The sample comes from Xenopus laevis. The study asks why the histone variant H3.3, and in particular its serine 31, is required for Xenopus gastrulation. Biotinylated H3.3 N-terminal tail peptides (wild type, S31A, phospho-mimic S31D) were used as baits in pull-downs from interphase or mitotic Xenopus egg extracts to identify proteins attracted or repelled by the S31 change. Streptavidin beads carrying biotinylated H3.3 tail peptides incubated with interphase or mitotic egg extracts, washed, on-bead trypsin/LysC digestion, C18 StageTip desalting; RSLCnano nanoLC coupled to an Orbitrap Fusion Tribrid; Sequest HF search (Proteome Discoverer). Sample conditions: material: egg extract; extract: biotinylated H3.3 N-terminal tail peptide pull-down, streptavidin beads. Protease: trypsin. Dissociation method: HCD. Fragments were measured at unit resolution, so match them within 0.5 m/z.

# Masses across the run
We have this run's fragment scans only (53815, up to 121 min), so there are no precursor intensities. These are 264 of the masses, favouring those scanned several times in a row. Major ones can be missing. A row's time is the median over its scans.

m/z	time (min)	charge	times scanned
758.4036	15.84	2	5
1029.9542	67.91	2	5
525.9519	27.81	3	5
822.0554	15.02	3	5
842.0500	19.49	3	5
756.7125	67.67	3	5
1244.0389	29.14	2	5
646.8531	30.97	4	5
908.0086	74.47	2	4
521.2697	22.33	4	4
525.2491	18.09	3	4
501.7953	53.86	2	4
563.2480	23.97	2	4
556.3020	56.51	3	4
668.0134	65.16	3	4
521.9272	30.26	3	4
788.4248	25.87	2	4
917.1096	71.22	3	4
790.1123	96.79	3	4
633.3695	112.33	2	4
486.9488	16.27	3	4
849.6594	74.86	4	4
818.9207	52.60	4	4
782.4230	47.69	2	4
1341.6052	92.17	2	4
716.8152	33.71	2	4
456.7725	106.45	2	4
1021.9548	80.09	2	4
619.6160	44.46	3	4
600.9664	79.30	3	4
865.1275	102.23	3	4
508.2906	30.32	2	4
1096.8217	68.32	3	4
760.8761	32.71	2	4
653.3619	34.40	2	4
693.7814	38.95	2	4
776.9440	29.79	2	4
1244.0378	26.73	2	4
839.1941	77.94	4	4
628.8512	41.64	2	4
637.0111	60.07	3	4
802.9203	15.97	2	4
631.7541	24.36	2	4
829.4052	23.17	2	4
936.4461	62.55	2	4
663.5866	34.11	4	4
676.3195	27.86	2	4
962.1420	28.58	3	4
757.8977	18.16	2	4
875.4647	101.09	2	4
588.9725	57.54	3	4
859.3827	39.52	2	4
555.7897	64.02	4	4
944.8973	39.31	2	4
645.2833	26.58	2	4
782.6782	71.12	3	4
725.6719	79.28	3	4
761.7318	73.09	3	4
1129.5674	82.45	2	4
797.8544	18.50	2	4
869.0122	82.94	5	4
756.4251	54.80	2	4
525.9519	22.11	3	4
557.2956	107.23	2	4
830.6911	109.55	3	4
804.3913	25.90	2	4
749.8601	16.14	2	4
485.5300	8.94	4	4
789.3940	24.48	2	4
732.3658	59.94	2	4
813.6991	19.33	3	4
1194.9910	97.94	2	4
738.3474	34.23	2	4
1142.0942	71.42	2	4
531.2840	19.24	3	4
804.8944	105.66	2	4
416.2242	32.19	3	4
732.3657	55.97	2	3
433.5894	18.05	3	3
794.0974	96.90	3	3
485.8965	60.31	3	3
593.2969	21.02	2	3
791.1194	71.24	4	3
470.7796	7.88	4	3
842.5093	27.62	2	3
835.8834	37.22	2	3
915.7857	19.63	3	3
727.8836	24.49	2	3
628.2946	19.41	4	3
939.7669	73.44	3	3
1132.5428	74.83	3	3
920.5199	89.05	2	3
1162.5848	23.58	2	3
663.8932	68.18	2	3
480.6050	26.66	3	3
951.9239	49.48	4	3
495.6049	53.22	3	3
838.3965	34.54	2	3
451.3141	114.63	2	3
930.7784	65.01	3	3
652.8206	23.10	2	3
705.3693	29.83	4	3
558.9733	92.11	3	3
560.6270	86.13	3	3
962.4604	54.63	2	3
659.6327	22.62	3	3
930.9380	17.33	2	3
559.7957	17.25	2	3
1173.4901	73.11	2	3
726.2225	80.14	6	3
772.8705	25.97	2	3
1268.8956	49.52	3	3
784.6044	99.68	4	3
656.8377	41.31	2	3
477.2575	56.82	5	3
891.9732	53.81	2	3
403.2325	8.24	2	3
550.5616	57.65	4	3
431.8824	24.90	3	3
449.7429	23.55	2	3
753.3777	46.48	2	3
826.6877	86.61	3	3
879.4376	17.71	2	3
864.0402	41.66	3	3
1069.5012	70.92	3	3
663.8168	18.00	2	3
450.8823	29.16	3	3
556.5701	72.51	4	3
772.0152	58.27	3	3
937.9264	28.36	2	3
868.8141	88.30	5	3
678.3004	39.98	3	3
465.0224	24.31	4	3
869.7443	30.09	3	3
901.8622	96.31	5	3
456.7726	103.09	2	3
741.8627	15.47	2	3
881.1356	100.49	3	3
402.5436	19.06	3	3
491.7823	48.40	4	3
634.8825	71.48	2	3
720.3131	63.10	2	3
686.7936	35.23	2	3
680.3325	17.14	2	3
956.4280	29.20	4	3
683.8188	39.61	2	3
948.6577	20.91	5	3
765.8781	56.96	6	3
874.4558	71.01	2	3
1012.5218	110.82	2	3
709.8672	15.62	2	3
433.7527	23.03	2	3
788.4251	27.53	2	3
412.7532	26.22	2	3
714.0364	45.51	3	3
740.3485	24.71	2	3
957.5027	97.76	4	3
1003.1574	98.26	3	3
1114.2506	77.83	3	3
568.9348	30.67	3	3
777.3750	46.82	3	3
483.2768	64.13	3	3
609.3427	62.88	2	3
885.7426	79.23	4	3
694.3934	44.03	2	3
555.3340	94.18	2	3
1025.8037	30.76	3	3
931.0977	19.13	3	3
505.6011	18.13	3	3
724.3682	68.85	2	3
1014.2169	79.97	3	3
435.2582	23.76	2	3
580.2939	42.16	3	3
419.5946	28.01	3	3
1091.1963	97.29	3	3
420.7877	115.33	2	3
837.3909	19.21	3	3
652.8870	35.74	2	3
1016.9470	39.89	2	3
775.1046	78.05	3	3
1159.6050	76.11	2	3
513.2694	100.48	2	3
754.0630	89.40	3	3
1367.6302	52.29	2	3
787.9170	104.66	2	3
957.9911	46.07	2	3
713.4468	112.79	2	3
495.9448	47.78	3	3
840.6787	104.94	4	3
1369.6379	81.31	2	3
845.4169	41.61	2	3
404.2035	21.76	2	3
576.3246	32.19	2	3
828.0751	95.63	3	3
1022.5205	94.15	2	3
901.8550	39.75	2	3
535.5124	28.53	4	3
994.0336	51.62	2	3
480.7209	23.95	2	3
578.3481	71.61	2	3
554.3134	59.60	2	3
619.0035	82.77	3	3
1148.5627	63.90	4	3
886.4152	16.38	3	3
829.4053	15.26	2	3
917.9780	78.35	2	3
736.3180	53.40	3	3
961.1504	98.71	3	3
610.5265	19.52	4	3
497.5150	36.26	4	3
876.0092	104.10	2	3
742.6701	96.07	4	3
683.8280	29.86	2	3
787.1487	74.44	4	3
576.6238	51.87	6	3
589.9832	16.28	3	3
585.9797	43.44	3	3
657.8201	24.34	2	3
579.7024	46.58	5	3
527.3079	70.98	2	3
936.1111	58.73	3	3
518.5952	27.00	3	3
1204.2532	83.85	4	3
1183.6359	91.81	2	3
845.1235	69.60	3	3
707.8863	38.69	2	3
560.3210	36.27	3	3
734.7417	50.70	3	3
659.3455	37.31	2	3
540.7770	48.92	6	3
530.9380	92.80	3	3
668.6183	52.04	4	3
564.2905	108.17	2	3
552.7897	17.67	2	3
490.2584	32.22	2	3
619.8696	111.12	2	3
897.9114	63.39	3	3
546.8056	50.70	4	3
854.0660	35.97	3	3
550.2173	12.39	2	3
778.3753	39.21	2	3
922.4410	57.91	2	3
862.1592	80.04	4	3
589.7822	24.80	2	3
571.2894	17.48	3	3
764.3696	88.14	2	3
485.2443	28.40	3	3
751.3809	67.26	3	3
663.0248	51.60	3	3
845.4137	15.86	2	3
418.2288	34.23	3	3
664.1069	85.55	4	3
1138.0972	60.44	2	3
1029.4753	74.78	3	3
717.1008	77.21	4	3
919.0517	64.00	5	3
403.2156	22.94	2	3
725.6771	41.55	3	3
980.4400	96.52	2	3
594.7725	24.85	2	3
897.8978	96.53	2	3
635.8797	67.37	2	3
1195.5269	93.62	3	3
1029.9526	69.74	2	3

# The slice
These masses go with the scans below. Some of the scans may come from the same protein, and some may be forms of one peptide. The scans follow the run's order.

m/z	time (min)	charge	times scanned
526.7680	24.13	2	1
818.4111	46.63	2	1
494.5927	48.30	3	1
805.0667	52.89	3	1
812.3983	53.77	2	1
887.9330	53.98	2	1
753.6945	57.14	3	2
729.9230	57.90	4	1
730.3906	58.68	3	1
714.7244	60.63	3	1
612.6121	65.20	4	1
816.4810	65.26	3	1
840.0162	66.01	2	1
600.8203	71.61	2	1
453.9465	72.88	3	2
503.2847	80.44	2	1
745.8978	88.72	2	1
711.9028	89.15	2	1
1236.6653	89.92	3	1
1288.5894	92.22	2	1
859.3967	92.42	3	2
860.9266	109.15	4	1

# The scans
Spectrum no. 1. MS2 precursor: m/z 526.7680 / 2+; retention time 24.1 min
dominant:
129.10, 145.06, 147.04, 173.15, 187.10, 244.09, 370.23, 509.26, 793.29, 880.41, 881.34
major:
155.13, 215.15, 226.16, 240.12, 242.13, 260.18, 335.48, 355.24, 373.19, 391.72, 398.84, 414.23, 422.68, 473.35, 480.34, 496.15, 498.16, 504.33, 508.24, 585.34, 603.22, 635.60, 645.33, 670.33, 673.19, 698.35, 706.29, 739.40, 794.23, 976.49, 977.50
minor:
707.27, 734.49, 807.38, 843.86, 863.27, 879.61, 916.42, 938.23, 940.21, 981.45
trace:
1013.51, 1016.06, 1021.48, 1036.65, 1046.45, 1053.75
Assignment: ATSSSDMLLK, probability 99%
Labelled peaks: 147.04 (y1) | 373.19 (y3) | 504.33 (y4) | 706.29 (y6) | 880.41 (y8) | 981.45 (y9) | 173.15 (b2) | 129.10 (y1-H2O) | 355.24 (y3-H2O) | 155.13 (b2-H2O) | 145.06 (a2) | 242.13 (b3-H2O or y2-H2O) | 260.18 (y2 or b3) | 793.29 (y7 or b8) | 707.27 (y6 iso1) | 881.34 (y8 iso1)

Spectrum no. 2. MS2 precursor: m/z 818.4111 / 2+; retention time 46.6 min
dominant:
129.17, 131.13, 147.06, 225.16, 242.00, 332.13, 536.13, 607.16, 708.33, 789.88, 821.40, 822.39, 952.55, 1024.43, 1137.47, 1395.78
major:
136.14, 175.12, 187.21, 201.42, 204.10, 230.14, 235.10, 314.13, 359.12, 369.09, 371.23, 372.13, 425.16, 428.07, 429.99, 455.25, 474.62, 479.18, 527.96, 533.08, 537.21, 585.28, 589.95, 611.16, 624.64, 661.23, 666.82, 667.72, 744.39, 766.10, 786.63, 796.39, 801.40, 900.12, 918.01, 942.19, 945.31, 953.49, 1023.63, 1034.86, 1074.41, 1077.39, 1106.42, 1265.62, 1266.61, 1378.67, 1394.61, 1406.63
Assignment: LQEQNAMLTAGFQGK, probability 99%
Labelled peaks: 147.06 (y1) | 204.10 (y2) | 332.13 (y3) | 479.18 (y4) | 536.13 (y5) | 607.16 (y6) | 708.33 (y7) | 821.40 (y8) | 952.55 (y9) | 1023.63 (y10) | 1137.47 (y11) | 1265.62 (y12) | 1394.61 (y13) | 242.00 (b2) | 371.23 (b3) | 314.13 (y3-H2O) | 225.16 (b2-NH3) | 822.39 (y8 iso1) | 953.49 (y9 iso1)

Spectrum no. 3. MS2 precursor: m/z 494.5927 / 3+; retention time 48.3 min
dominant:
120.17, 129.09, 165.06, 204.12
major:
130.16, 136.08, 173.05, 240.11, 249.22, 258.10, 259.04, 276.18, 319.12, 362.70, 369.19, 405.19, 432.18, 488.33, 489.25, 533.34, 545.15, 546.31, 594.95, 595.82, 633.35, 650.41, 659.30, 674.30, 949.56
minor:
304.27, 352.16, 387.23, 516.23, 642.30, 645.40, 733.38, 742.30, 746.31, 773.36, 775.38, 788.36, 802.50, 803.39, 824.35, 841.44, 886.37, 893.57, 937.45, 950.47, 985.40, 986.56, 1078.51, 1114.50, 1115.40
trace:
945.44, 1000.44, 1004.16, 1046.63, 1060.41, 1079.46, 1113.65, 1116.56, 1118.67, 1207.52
Assignment: FQQEFKELLDGK, probability 99%
Labelled peaks: 204.12 (y2) | 319.12 (y3) | 432.18 (y4) | 674.30 (y6) | 802.50 (y7) | 949.56 (y8) | 1078.51 (y9) | 276.18 (b2) | 533.34 (b4) | 405.19 (b6(2+)) | 937.45 (b7) | 129.09 (y1-H2O) | 594.95 (y10-H2O(2+)) | 258.10 (b2-H2O) | 387.23 (b3-NH3) | 516.23 (b4-NH3) | 120.17 (immonium F) | 803.39 (y7 iso1) | 950.47 (y8 iso1) | 1079.46 (y9 iso1)

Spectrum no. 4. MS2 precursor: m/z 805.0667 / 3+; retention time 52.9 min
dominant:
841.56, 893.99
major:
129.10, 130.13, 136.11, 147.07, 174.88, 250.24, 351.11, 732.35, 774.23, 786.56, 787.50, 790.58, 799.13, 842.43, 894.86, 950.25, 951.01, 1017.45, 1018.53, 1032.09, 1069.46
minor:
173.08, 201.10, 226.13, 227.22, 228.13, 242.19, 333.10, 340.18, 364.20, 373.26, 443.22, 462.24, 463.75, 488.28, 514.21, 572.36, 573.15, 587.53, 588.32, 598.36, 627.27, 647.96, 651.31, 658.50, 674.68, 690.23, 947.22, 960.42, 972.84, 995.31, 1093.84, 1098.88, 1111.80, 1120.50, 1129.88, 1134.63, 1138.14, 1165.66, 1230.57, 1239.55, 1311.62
Assignment: AREIFDSRGNPTVEVDLYTCK, probability 99%
Labelled peaks: 147.07 (y1) | 351.11 (y3) | 514.21 (y4) | 627.27 (y5) | 1069.46 (y9) | 841.56 (y15(2+)) | 972.84 (y17(2+)) | 1093.84 (y19(2+)) | 732.35 (b6) | 488.28 (b8(2+)) | 893.99 (b16(2+)) | 1032.09 (b18(2+)) | 129.10 (y1-H2O) | 333.10 (y3-H2O) | 340.18 (b3-NH3) | 799.13 (p-H2O(3+)) | 136.11 (immonium Y)

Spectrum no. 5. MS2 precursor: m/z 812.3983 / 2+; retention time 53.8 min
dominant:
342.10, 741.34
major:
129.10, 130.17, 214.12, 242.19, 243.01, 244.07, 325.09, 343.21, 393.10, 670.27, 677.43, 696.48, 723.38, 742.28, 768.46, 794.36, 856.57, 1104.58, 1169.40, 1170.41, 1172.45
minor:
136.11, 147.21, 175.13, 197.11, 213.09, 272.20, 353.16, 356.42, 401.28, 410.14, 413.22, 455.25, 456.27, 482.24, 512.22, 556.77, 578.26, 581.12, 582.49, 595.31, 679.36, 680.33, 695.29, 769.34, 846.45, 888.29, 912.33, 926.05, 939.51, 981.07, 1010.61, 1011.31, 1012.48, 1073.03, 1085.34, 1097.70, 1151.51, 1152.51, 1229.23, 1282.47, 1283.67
Assignment: VNQIGTVTESLEAC[Dioxidation]K, probability 90%
Labelled peaks: 147.21 (y1) | 353.16 (y3) | 482.24 (y4) | 912.33 (y8) | 1011.31 (y9) | 556.77 (y10(2+)) | 1169.40 (y11) | 1282.47 (y12) | 214.12 (b2) | 342.10 (b3) | 455.25 (b4) | 512.22 (b5) | 129.10 (y1-H2O) | 578.26 (y5-NH3) | 794.36 (y7-NH3) | 1151.51 (y11-H2O) | 197.11 (b2-NH3) | 325.09 (b3-NH3) | 695.29 (b7-NH3) | 1012.48 (b10-NH3) | 595.31 (y5 or b6-H2O) | 1152.51 (y11-H2O iso1) | 1170.41 (y11 iso1)

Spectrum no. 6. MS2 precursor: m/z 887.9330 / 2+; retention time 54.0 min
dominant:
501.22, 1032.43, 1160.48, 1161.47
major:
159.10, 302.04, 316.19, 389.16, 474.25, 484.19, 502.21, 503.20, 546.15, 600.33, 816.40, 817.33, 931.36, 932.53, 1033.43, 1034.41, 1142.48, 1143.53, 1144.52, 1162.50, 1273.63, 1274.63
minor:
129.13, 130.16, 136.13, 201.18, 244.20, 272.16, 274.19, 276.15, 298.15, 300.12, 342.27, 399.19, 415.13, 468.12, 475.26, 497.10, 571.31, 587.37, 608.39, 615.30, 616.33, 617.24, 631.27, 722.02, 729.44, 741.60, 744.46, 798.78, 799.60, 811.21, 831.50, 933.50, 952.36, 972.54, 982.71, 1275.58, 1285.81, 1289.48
Assignment: LSDWIQTDSEVPQTR, probability 99%
Labelled peaks: 276.15 (y2) | 501.22 (y4) | 600.33 (y5) | 729.44 (y6) | 816.40 (y7) | 931.36 (y8) | 1032.43 (y9) | 1160.48 (y10) | 1273.63 (y11) | 831.50 (y14(2+)) | 201.18 (b2) | 316.19 (b3) | 615.30 (b5) | 1274.63 (b11) | 1142.48 (y10-H2O) | 1143.53 (y10-NH3) | 298.15 (b3-H2O) | 474.25 (a4) | 587.37 (a5) | 484.19 (b4-H2O or y4-NH3) | 159.10 (immonium W) | 932.53 (y8 iso1) | 1033.43 (y9 iso1) | 1144.52 (y10-NH3 iso1) | 1275.58 (b11 iso1)

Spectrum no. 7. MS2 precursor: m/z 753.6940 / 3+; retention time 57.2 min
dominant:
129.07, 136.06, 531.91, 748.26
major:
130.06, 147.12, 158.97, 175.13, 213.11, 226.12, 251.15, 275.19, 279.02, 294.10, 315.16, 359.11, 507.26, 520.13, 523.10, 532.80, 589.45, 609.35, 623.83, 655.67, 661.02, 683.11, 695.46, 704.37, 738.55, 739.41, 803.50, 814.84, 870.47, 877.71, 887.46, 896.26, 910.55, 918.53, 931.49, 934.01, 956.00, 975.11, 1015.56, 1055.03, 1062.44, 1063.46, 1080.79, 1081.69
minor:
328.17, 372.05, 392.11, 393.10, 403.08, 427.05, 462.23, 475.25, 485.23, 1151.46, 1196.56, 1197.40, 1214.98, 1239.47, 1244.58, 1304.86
Assignment: YDLDFKSPDDPSRYISPDK picked at isotope +1, probability 80% / YDLDFKSPDDPNRYISGEK, probability 10%
Labelled peaks (best match): 147.12 (y1) | 359.11 (y3) | 1062.44 (y9) | 531.91 (y9(2+)) | 589.45 (y10(2+)) | 695.46 (y12(2+)) | 738.55 (y13(2+)) | 934.01 (y16(2+)) | 661.02 (y17(3+)) | 279.02 (b2) | 392.11 (b3) | 507.26 (b4) | 1196.56 (b10) | 129.07 (y1-H2O) | 704.37 (y6-H2O) | 1063.46 (b9-H2O) | 251.15 (a2) | 136.06 (immonium Y) | 1197.40 (b10 iso1)

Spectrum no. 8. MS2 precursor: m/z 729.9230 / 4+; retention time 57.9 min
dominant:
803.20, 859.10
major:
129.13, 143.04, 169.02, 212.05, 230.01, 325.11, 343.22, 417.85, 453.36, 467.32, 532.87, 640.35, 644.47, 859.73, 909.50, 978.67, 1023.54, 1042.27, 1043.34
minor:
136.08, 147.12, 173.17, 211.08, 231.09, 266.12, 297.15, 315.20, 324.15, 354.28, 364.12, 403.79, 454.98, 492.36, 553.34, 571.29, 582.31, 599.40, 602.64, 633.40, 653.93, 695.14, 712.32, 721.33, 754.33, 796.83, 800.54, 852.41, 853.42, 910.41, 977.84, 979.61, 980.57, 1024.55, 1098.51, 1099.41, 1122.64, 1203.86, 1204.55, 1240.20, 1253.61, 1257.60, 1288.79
Assignment: AASIPAPLIKPVVFAGKDVTEPVKGFHK, probability 90%
Labelled peaks: 147.12 (y1) | 571.29 (y10(2+)) | 977.84 (y18(2+)) | 1042.27 (y19(2+)) | 695.14 (y19(3+)) | 1098.51 (y20(2+)) | 1203.86 (y22(2+)) | 803.20 (y22(3+)) | 859.10 (y24(3+)) | 143.04 (b2) | 230.01 (b3) | 343.22 (b4) | 721.33 (b8) | 417.85 (b9(2+)) | 1257.60 (b13) | 266.12 (y2-H2O) | 599.40 (y5-NH3) | 212.05 (b3-H2O) | 325.11 (b4-H2O)

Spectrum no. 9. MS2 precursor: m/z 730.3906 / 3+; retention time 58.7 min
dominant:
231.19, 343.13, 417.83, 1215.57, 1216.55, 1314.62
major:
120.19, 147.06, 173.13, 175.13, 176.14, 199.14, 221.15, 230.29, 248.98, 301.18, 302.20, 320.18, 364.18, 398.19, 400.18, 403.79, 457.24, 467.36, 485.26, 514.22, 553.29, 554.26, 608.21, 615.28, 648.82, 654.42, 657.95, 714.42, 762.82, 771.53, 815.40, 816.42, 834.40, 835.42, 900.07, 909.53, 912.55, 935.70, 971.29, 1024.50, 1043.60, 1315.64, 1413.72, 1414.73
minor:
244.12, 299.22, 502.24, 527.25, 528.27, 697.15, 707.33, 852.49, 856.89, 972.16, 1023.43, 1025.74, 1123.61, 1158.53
Assignment: FTAASGIQVVGDDLTVTNPKR, probability 90%
Labelled peaks: 175.13 (y1) | 400.18 (y3) | 514.22 (y4) | 615.28 (y5) | 714.42 (y6) | 815.40 (y7) | 1043.60 (y9) | 1158.53 (y10) | 1215.57 (y11) | 608.21 (y11(2+)) | 1314.62 (y12) | 657.95 (y12(2+)) | 1413.72 (y13) | 707.33 (y13(2+)) | 771.53 (y14(2+)) | 856.89 (y16(2+)) | 900.07 (y17(2+)) | 935.70 (y18(2+)) | 971.29 (y19(2+)) | 248.98 (b2) | 320.18 (b3) | 648.82 (y12-H2O(2+)) | 221.15 (a2) | 1216.55 (y11 iso1) | 1315.64 (y12 iso1) | 1414.73 (y13 iso1)

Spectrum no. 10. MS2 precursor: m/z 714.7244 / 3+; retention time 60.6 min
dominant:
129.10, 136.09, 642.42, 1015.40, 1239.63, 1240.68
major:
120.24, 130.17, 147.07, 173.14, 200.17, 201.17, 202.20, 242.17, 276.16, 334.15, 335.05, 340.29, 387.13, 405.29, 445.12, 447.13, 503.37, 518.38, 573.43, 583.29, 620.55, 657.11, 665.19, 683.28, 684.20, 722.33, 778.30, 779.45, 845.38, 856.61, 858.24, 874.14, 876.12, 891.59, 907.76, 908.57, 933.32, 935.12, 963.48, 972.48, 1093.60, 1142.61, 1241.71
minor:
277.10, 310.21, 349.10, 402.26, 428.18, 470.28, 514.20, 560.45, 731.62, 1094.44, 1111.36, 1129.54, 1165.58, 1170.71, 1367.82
Assignment: ISQGEFLKPGGHILFLEEK, probability 99%
Labelled peaks: 147.07 (y1) | 276.16 (y2) | 405.29 (y3) | 518.38 (y4) | 665.19 (y5) | 778.30 (y6) | 891.59 (y7) | 1142.61 (y10) | 1239.63 (y11) | 620.55 (y11(2+)) | 1367.82 (y12) | 907.76 (y16(2+)) | 1015.40 (y18(2+)) | 201.17 (b2) | 683.28 (b13(2+)) | 129.10 (y1-H2O) | 387.13 (y3-H2O) | 173.14 (a2) | 120.24 (immonium F) | 779.45 (y6 iso1)

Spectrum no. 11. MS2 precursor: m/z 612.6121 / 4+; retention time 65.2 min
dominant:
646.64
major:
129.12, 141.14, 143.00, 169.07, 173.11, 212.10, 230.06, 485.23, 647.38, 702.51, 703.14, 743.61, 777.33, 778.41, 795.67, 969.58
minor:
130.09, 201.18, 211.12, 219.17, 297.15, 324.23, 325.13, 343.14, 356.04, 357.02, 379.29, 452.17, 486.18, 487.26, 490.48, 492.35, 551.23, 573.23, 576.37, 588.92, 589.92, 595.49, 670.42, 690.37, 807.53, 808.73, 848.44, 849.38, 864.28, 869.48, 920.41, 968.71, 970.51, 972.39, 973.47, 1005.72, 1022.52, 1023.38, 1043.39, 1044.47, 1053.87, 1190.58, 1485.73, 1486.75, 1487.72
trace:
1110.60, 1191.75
Compared with scan 8, the neutral mass is about 469.24 Da lighter. Recurring here: scan 8's b2 and b3. Moved by the same mass, divided by the ion's charge: scan 8's y18(2+) to 743.61 (y14(2+) here), y19(2+) to 807.53 (y15(2+) here), y20(2+) to 864.28 (y16(2+) here), y22(2+) to 969.58 (y18(2+) here), y22(3+) to 646.64 (y18(3+) here).
Assignment: AASIPAPLIKPVVFAGKDVTEPVK, probability 99%
Labelled peaks: 573.23 (y5) | 972.39 (y9) | 1043.39 (y10) | 1190.58 (y11) | 1485.73 (y14) | 743.61 (y14(2+)) | 807.53 (y15(2+)) | 864.28 (y16(2+)) | 576.37 (y16(3+)) | 920.41 (y17(2+)) | 969.58 (y18(2+)) | 646.64 (y18(3+)) | 670.42 (y19(3+)) | 143.00 (b2) | 230.06 (b3) | 703.14 (b14(2+)) | 129.12 (y1-H2O) | 212.10 (b3-H2O) | 325.13 (b4-H2O or y3-H2O) | 343.14 (y3 or b4) | 702.51 (y20(3+) or b21(3+)) | 1191.75 (y11 iso1) | 1486.75 (y14 iso1)

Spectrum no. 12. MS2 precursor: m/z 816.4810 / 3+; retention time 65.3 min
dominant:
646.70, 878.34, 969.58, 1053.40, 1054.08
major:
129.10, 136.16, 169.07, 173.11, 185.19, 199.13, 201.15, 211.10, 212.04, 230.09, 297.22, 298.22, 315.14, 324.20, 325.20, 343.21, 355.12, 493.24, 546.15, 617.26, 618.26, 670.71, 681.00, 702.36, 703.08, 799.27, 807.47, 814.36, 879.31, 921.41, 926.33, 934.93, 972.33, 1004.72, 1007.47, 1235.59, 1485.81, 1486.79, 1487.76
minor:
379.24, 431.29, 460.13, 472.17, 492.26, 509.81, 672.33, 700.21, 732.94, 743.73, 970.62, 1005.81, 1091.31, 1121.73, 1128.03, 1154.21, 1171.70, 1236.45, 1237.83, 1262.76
The same neutral mass as scan 11, at another charge and at about the same time. The peaks in common include scan 11's b3, b14(2+), y9, y14, y14(2+), y15(2+) and y18(3+).
Assignment: AASIPAPLIKPVVFAGKDVTEPVK, probability 90%
Labelled peaks: 472.17 (y4) | 672.33 (y6) | 972.33 (y9) | 1485.81 (y14) | 743.73 (y14(2+)) | 807.47 (y15(2+)) | 646.70 (y18(3+)) | 1004.72 (y19(2+)) | 230.09 (b3) | 703.08 (b14(2+)) | 129.10 (y1-H2O) | 212.04 (b3-H2O) | 493.24 (b6-H2O) | 315.14 (a4) | 325.20 (b4-H2O or y3-H2O) | 343.21 (y3 or b4) | 1053.40 (y20(2+) or b21(2+)) | 1486.79 (y14 iso1)

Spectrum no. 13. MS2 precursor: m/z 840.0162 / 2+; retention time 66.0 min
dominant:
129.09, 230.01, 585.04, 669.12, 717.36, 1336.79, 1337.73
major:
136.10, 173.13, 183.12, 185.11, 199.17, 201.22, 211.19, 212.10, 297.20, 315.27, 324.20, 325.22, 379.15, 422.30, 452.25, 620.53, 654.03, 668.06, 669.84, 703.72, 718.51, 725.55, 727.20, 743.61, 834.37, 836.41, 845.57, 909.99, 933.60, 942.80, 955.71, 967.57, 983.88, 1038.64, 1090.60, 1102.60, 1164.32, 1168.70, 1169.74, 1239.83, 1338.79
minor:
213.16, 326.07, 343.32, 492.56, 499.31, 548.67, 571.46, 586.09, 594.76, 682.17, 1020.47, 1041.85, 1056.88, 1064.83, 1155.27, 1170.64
Relative to scan 11, the neutral mass is about 768.40 Da lighter. Recurring here: that scan's b3. Shifted by that mass, divided by the ion's charge: scan 11's y14 to 717.36 (y7 here), y18(2+) to 585.04 (y11(2+) here).
Assignment: AASIPAPLIKPVVFAGK, probability 99%
Labelled peaks: 717.36 (y7) | 845.57 (y8) | 1168.70 (y11) | 585.04 (y11(2+)) | 1336.79 (y13) | 669.12 (y13(2+)) | 725.55 (y14(2+)) | 230.01 (b3) | 834.37 (b9) | 129.09 (y1-H2O) | 212.10 (b3-H2O) | 325.22 (b4-H2O) | 422.30 (y4 or b5-H2O) | 1239.83 (y12 or b13-H2O) | 718.51 (y7 iso1) | 1169.74 (y11 iso1) | 1337.73 (y13 iso1)

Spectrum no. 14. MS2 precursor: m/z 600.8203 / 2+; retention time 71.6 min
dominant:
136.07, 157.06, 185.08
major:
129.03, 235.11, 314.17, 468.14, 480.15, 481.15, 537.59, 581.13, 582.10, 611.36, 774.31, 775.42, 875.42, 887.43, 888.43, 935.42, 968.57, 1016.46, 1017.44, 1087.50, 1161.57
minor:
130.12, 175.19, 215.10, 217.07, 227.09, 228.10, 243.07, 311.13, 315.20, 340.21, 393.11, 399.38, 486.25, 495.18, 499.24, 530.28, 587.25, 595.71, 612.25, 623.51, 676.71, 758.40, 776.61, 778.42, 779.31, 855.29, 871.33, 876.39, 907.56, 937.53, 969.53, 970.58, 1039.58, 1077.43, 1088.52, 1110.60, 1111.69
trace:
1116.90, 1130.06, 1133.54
Assignment: LAELYMSFVK, probability 99%
Labelled peaks: 393.11 (y3) | 480.15 (y4) | 611.36 (y5) | 774.31 (y6) | 887.43 (y7) | 1016.46 (y8) | 1087.50 (y9) | 185.08 (b2) | 314.17 (b3) | 129.03 (y1-H2O) | 937.53 (b8-H2O) | 157.06 (a2) | 136.07 (immonium Y) | 775.42 (y6 iso1) | 1017.44 (y8 iso1) | 1088.52 (y9 iso1)

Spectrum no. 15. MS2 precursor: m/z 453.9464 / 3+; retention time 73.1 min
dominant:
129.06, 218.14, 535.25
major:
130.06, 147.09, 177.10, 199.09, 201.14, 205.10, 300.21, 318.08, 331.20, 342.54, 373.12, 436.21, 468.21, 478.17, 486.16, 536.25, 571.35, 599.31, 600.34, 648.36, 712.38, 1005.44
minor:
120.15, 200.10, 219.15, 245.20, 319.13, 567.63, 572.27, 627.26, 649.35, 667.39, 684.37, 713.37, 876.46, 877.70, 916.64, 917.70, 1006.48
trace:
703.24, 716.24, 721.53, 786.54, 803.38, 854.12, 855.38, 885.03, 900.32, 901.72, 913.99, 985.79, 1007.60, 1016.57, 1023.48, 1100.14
Assignment: ILKEDILGFLAK, probability 99%
Labelled peaks: 147.09 (y1) | 218.14 (y2) | 331.20 (y3) | 478.17 (y4) | 535.25 (y5) | 648.36 (y6) | 876.46 (y8) | 1005.44 (y9) | 567.63 (y10(2+)) | 599.31 (b5) | 300.21 (b5(2+)) | 712.38 (b6) | 129.06 (y1-H2O) | 201.14 (y2-NH3) | 199.09 (a2) | 571.35 (a5) | 120.15 (immonium F) | 536.25 (y5 iso1) | 600.34 (b5 iso1) | 649.35 (y6 iso1) | 713.37 (b6 iso1) | 1006.48 (y9 iso1)

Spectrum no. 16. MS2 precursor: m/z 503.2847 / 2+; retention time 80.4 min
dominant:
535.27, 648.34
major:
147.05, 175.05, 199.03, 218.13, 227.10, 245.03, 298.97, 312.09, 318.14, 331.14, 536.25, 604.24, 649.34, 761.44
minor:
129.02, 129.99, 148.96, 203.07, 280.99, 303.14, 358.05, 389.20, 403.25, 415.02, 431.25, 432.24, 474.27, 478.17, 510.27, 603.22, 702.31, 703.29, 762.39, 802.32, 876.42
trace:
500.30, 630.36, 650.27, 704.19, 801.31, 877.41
Against scan 15, the neutral mass is about 354.26 Da lighter. The peaks in common include that scan's y1, y2, y3, y4, y5, y6 and y8. Shifted by that mass: scan 15's b5 to 245.03 (b2 here), b6 to 358.05 (b3 here).
Assignment: EDILGFLAK, probability 99%
Labelled peaks: 147.05 (y1) | 218.13 (y2) | 331.14 (y3) | 478.17 (y4) | 535.27 (y5) | 648.34 (y6) | 761.44 (y7) | 876.42 (y8) | 245.03 (b2) | 358.05 (b3) | 129.02 (y1-H2O) | 630.36 (y6-H2O) | 227.10 (b2-H2O) | 510.27 (b5-H2O) | 500.30 (a5) | 536.25 (y5 iso1) | 649.34 (y6 iso1) | 762.39 (y7 iso1) | 877.41 (y8 iso1)

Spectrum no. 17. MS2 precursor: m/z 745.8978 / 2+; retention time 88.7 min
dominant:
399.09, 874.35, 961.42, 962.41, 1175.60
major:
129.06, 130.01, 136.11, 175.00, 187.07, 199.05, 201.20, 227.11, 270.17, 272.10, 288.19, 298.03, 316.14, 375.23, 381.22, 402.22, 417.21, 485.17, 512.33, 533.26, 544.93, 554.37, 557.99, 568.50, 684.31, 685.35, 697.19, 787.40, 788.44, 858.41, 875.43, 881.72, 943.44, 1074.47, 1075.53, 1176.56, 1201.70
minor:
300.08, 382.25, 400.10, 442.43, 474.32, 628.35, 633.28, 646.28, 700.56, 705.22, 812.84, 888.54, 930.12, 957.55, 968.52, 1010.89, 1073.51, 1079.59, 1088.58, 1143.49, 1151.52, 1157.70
Assignment: [Acetyl]-SSVTLSSCPIVTVR, probability 99%
Labelled peaks: 175.00 (y1) | 375.23 (y3) | 474.32 (y4) | 684.31 (y6) | 787.40 (y7) | 874.35 (y8) | 961.42 (y9) | 1074.47 (y10) | 1175.60 (y11) | 130.01 (b1) | 316.14 (b3) | 417.21 (b4) | 943.44 (y9-H2O) | 199.05 (b2-H2O) | 298.03 (b3-H2O) | 399.09 (b4-H2O) | 288.19 (a3) | 400.10 (b4-H2O iso1) | 685.35 (y6 iso1) | 788.44 (y7 iso1) | 875.43 (y8 iso1) | 962.41 (y9 iso1) | 1075.53 (y10 iso1) | 1176.56 (y11 iso1)

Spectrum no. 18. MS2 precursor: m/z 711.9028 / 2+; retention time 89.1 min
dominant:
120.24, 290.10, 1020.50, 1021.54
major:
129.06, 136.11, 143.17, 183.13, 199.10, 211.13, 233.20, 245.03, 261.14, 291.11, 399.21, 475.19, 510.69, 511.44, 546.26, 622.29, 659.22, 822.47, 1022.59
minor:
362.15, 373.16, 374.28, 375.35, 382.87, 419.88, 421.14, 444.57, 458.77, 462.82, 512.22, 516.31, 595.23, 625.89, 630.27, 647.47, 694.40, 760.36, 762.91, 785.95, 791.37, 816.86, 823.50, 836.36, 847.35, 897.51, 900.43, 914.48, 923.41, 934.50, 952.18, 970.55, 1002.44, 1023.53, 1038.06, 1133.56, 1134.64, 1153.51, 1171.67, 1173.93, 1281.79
Assignment: AAFLPTSIFLTNK, probability 50% / AAFLPTSLFLTNK, probability 50%
Labelled peaks (best match): 261.14 (y2) | 362.15 (y3) | 475.19 (y4) | 622.29 (y5) | 822.47 (y7) | 923.41 (y8) | 1020.50 (y9) | 1133.56 (y10) | 143.17 (b2) | 290.10 (b3) | 129.06 (y1-H2O) | 1134.64 (a11) | 120.24 (immonium F) | 823.50 (y7 iso1) | 1021.54 (y9 iso1)

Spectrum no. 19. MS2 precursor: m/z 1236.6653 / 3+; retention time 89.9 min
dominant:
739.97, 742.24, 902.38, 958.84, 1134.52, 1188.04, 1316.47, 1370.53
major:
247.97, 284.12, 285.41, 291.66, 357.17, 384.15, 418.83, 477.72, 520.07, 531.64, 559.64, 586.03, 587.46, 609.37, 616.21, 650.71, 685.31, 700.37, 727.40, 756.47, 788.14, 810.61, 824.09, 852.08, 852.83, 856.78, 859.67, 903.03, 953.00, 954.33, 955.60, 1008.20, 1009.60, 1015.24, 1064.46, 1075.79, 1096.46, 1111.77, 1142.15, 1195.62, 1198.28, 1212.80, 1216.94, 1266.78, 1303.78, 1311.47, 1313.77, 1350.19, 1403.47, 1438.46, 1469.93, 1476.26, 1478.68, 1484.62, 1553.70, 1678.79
Assignment: no confident match

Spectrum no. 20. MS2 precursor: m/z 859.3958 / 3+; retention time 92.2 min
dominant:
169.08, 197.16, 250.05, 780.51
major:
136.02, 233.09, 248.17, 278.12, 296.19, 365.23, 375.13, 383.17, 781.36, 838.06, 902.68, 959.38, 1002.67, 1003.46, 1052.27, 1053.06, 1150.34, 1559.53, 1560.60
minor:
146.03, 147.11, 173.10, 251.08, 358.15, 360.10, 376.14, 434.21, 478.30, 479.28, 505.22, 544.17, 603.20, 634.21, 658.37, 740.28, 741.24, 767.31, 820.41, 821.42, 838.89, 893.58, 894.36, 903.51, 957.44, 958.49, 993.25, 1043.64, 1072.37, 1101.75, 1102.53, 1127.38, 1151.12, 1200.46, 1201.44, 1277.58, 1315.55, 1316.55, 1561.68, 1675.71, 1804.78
Assignment: NYPVVSIEDPFDQDHWEAWTK, probability 99%
Labelled peaks: 147.11 (y1) | 248.17 (y2) | 434.21 (y3) | 505.22 (y4) | 634.21 (y5) | 820.41 (y6) | 957.44 (y7) | 1200.46 (y9) | 1315.55 (y10) | 658.37 (y10(2+)) | 780.51 (y12(2+)) | 838.06 (y13(2+)) | 902.68 (y14(2+)) | 959.38 (y15(2+)) | 1002.67 (y16(2+)) | 1052.27 (y17(2+)) | 1101.75 (y18(2+)) | 1150.34 (y19(2+)) | 767.31 (y19(3+)) | 278.12 (b2) | 375.13 (b3) | 893.58 (y14-H2O(2+)) | 358.15 (b3-NH3) | 250.05 (a2) | 136.02 (immonium Y) | 376.14 (b3 iso1) | 1201.44 (y9 iso1)

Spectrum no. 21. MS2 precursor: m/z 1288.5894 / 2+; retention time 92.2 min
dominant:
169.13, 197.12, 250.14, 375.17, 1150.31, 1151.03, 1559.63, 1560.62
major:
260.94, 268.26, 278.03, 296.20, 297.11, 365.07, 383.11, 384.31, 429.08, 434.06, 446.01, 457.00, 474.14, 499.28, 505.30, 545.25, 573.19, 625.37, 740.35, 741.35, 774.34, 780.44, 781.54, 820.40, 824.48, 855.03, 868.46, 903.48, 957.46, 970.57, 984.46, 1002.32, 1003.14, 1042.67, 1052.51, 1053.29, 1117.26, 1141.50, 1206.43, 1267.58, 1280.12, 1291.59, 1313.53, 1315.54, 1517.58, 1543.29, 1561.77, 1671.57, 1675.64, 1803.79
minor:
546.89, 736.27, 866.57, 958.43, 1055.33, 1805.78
The same neutral mass as scan 20, at another charge and at about the same time. The peaks in common include that scan's y3, y4, y6, y7, y10, y12(2+), y16(2+) and y19(2+).
Assignment: NYPVVSIEDPFDQDHWEAWTK, probability 99%
Labelled peaks: 434.06 (y3) | 505.30 (y4) | 820.40 (y6) | 957.46 (y7) | 1315.54 (y10) | 1559.63 (y12) | 780.44 (y12(2+)) | 1803.79 (y14) | 1002.32 (y16(2+)) | 1150.31 (y19(2+)) | 278.03 (b2) | 375.17 (b3) | 474.14 (b4) | 573.19 (b5) | 1055.33 (y8-NH3) | 260.94 (b2-NH3) | 457.00 (b4-NH3) | 250.14 (a2) | 545.25 (a5) | 958.43 (y7 iso1)

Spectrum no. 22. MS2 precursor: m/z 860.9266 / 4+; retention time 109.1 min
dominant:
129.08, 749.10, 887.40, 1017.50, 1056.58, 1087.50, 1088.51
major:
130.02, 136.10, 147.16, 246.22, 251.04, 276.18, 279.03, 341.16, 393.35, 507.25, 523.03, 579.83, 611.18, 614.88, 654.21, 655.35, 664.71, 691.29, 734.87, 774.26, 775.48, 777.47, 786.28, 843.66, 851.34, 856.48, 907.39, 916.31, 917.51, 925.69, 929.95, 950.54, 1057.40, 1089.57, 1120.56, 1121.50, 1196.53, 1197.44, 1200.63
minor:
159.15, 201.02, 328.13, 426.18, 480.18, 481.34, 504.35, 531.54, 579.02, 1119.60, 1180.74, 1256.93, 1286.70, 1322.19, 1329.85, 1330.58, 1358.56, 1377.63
Assignment: YDLDFKSPDDPSRYISPDQLAELYMSFVK picked at isotope +1, probability 90%
Labelled peaks: 147.16 (y1) | 246.22 (y2) | 393.35 (y3) | 480.18 (y4) | 611.18 (y5) | 774.26 (y6) | 887.40 (y7) | 1087.50 (y9) | 1200.63 (y10) | 749.10 (y19(3+)) | 1329.85 (y23(2+)) | 279.03 (b2) | 507.25 (b4) | 654.21 (b5) | 1196.53 (b10) | 691.29 (b12(2+)) | 907.39 (b15(2+)) | 950.54 (b16(2+)) | 1056.58 (b18(2+)) | 1120.56 (b19(2+)) | 129.08 (y1-H2O) | 851.34 (b7-H2O) | 251.04 (a2) | 856.48 (p-H2O(4+)) | 136.10 (immonium Y)

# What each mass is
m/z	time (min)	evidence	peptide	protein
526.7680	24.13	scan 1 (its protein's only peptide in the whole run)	ATSSSDMLLK	rbm22 (rests on one peptide)
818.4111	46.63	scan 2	LQEQNAMLTAGFQGK	a variant or close relative of GB1/RHD3-type G domain-containing protein (Q6DCG7)
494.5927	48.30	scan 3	FQQEFKELLDGK	GB1/RHD3-type G domain-containing protein (Q6DCG7)
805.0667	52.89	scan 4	AREIFDSRGNPTVEVDLYTCK	eno1
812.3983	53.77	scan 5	VNQIGTVTESLEAC[Dioxidation]K	eno1
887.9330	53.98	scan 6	LSDWIQTDSEVPQTR	Protein arginine N-methyltransferase 5 (Q5U491)
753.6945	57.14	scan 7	YDLDFKSPDDPSRYISPDK picked at isotope +1 (uncertain)	eno1, if the peptide is right
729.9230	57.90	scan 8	AASIPAPLIKPVVFAGKDVTEPVKGFHK	dbt.L
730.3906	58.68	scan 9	FTAASGIQVVGDDLTVTNPKR	eno1
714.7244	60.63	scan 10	ISQGEFLKPGGHILFLEEK	GB1/RHD3-type G domain-containing protein (Q6DCG7)
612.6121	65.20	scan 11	AASIPAPLIKPVVFAGKDVTEPVK	dbt.L
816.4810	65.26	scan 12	AASIPAPLIKPVVFAGKDVTEPVK	dbt.L
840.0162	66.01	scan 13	AASIPAPLIKPVVFAGK	dbt.L
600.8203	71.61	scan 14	LAELYMSFVK	eno1
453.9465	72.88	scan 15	ILKEDILGFLAK	dbt.L
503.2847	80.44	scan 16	EDILGFLAK	dbt.L
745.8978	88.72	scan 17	[Acetyl]-SSVTLSSCPIVTVR	tbcb.S
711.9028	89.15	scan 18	AAFLPTSIFLTNK (I or L uncertain)	Protein arginine N-methyltransferase 5 (Q5U491)
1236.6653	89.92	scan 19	unlabelled	-
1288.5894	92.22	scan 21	NYPVVSIEDPFDQDHWEAWTK	eno1
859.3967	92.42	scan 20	NYPVVSIEDPFDQDHWEAWTK	eno1
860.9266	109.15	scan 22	YDLDFKSPDDPSRYISPDQLAELYMSFVK picked at isotope +1	a variant or close relative of eno1

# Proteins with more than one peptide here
- Scans 2, 3 and 10: 3 peptides of GB1/RHD3-type G domain-containing protein (Q6DCG7) or of its close relatives.
- Scans 4, 5, 9, 14, 20, 21 and 22: 6 peptides of Alpha-enolase (eno1, P08734) or of its close relatives. Scan 7 may belong here too.
- Scans 6 and 18: 2 peptides of Protein arginine N-methyltransferase 5 (LOC495515, Q5U491). These scans cover residues 79-93 and 222-234 of its 631 residues.
- Scans 8, 11, 12, 13, 15 and 16: 5 peptides of Dihydrolipoamide acetyltransferase component of pyruvate dehydrogenase complex (dbt.L, Q642P5). These scans cover residues 201-212 and 244-271 of its 492 residues.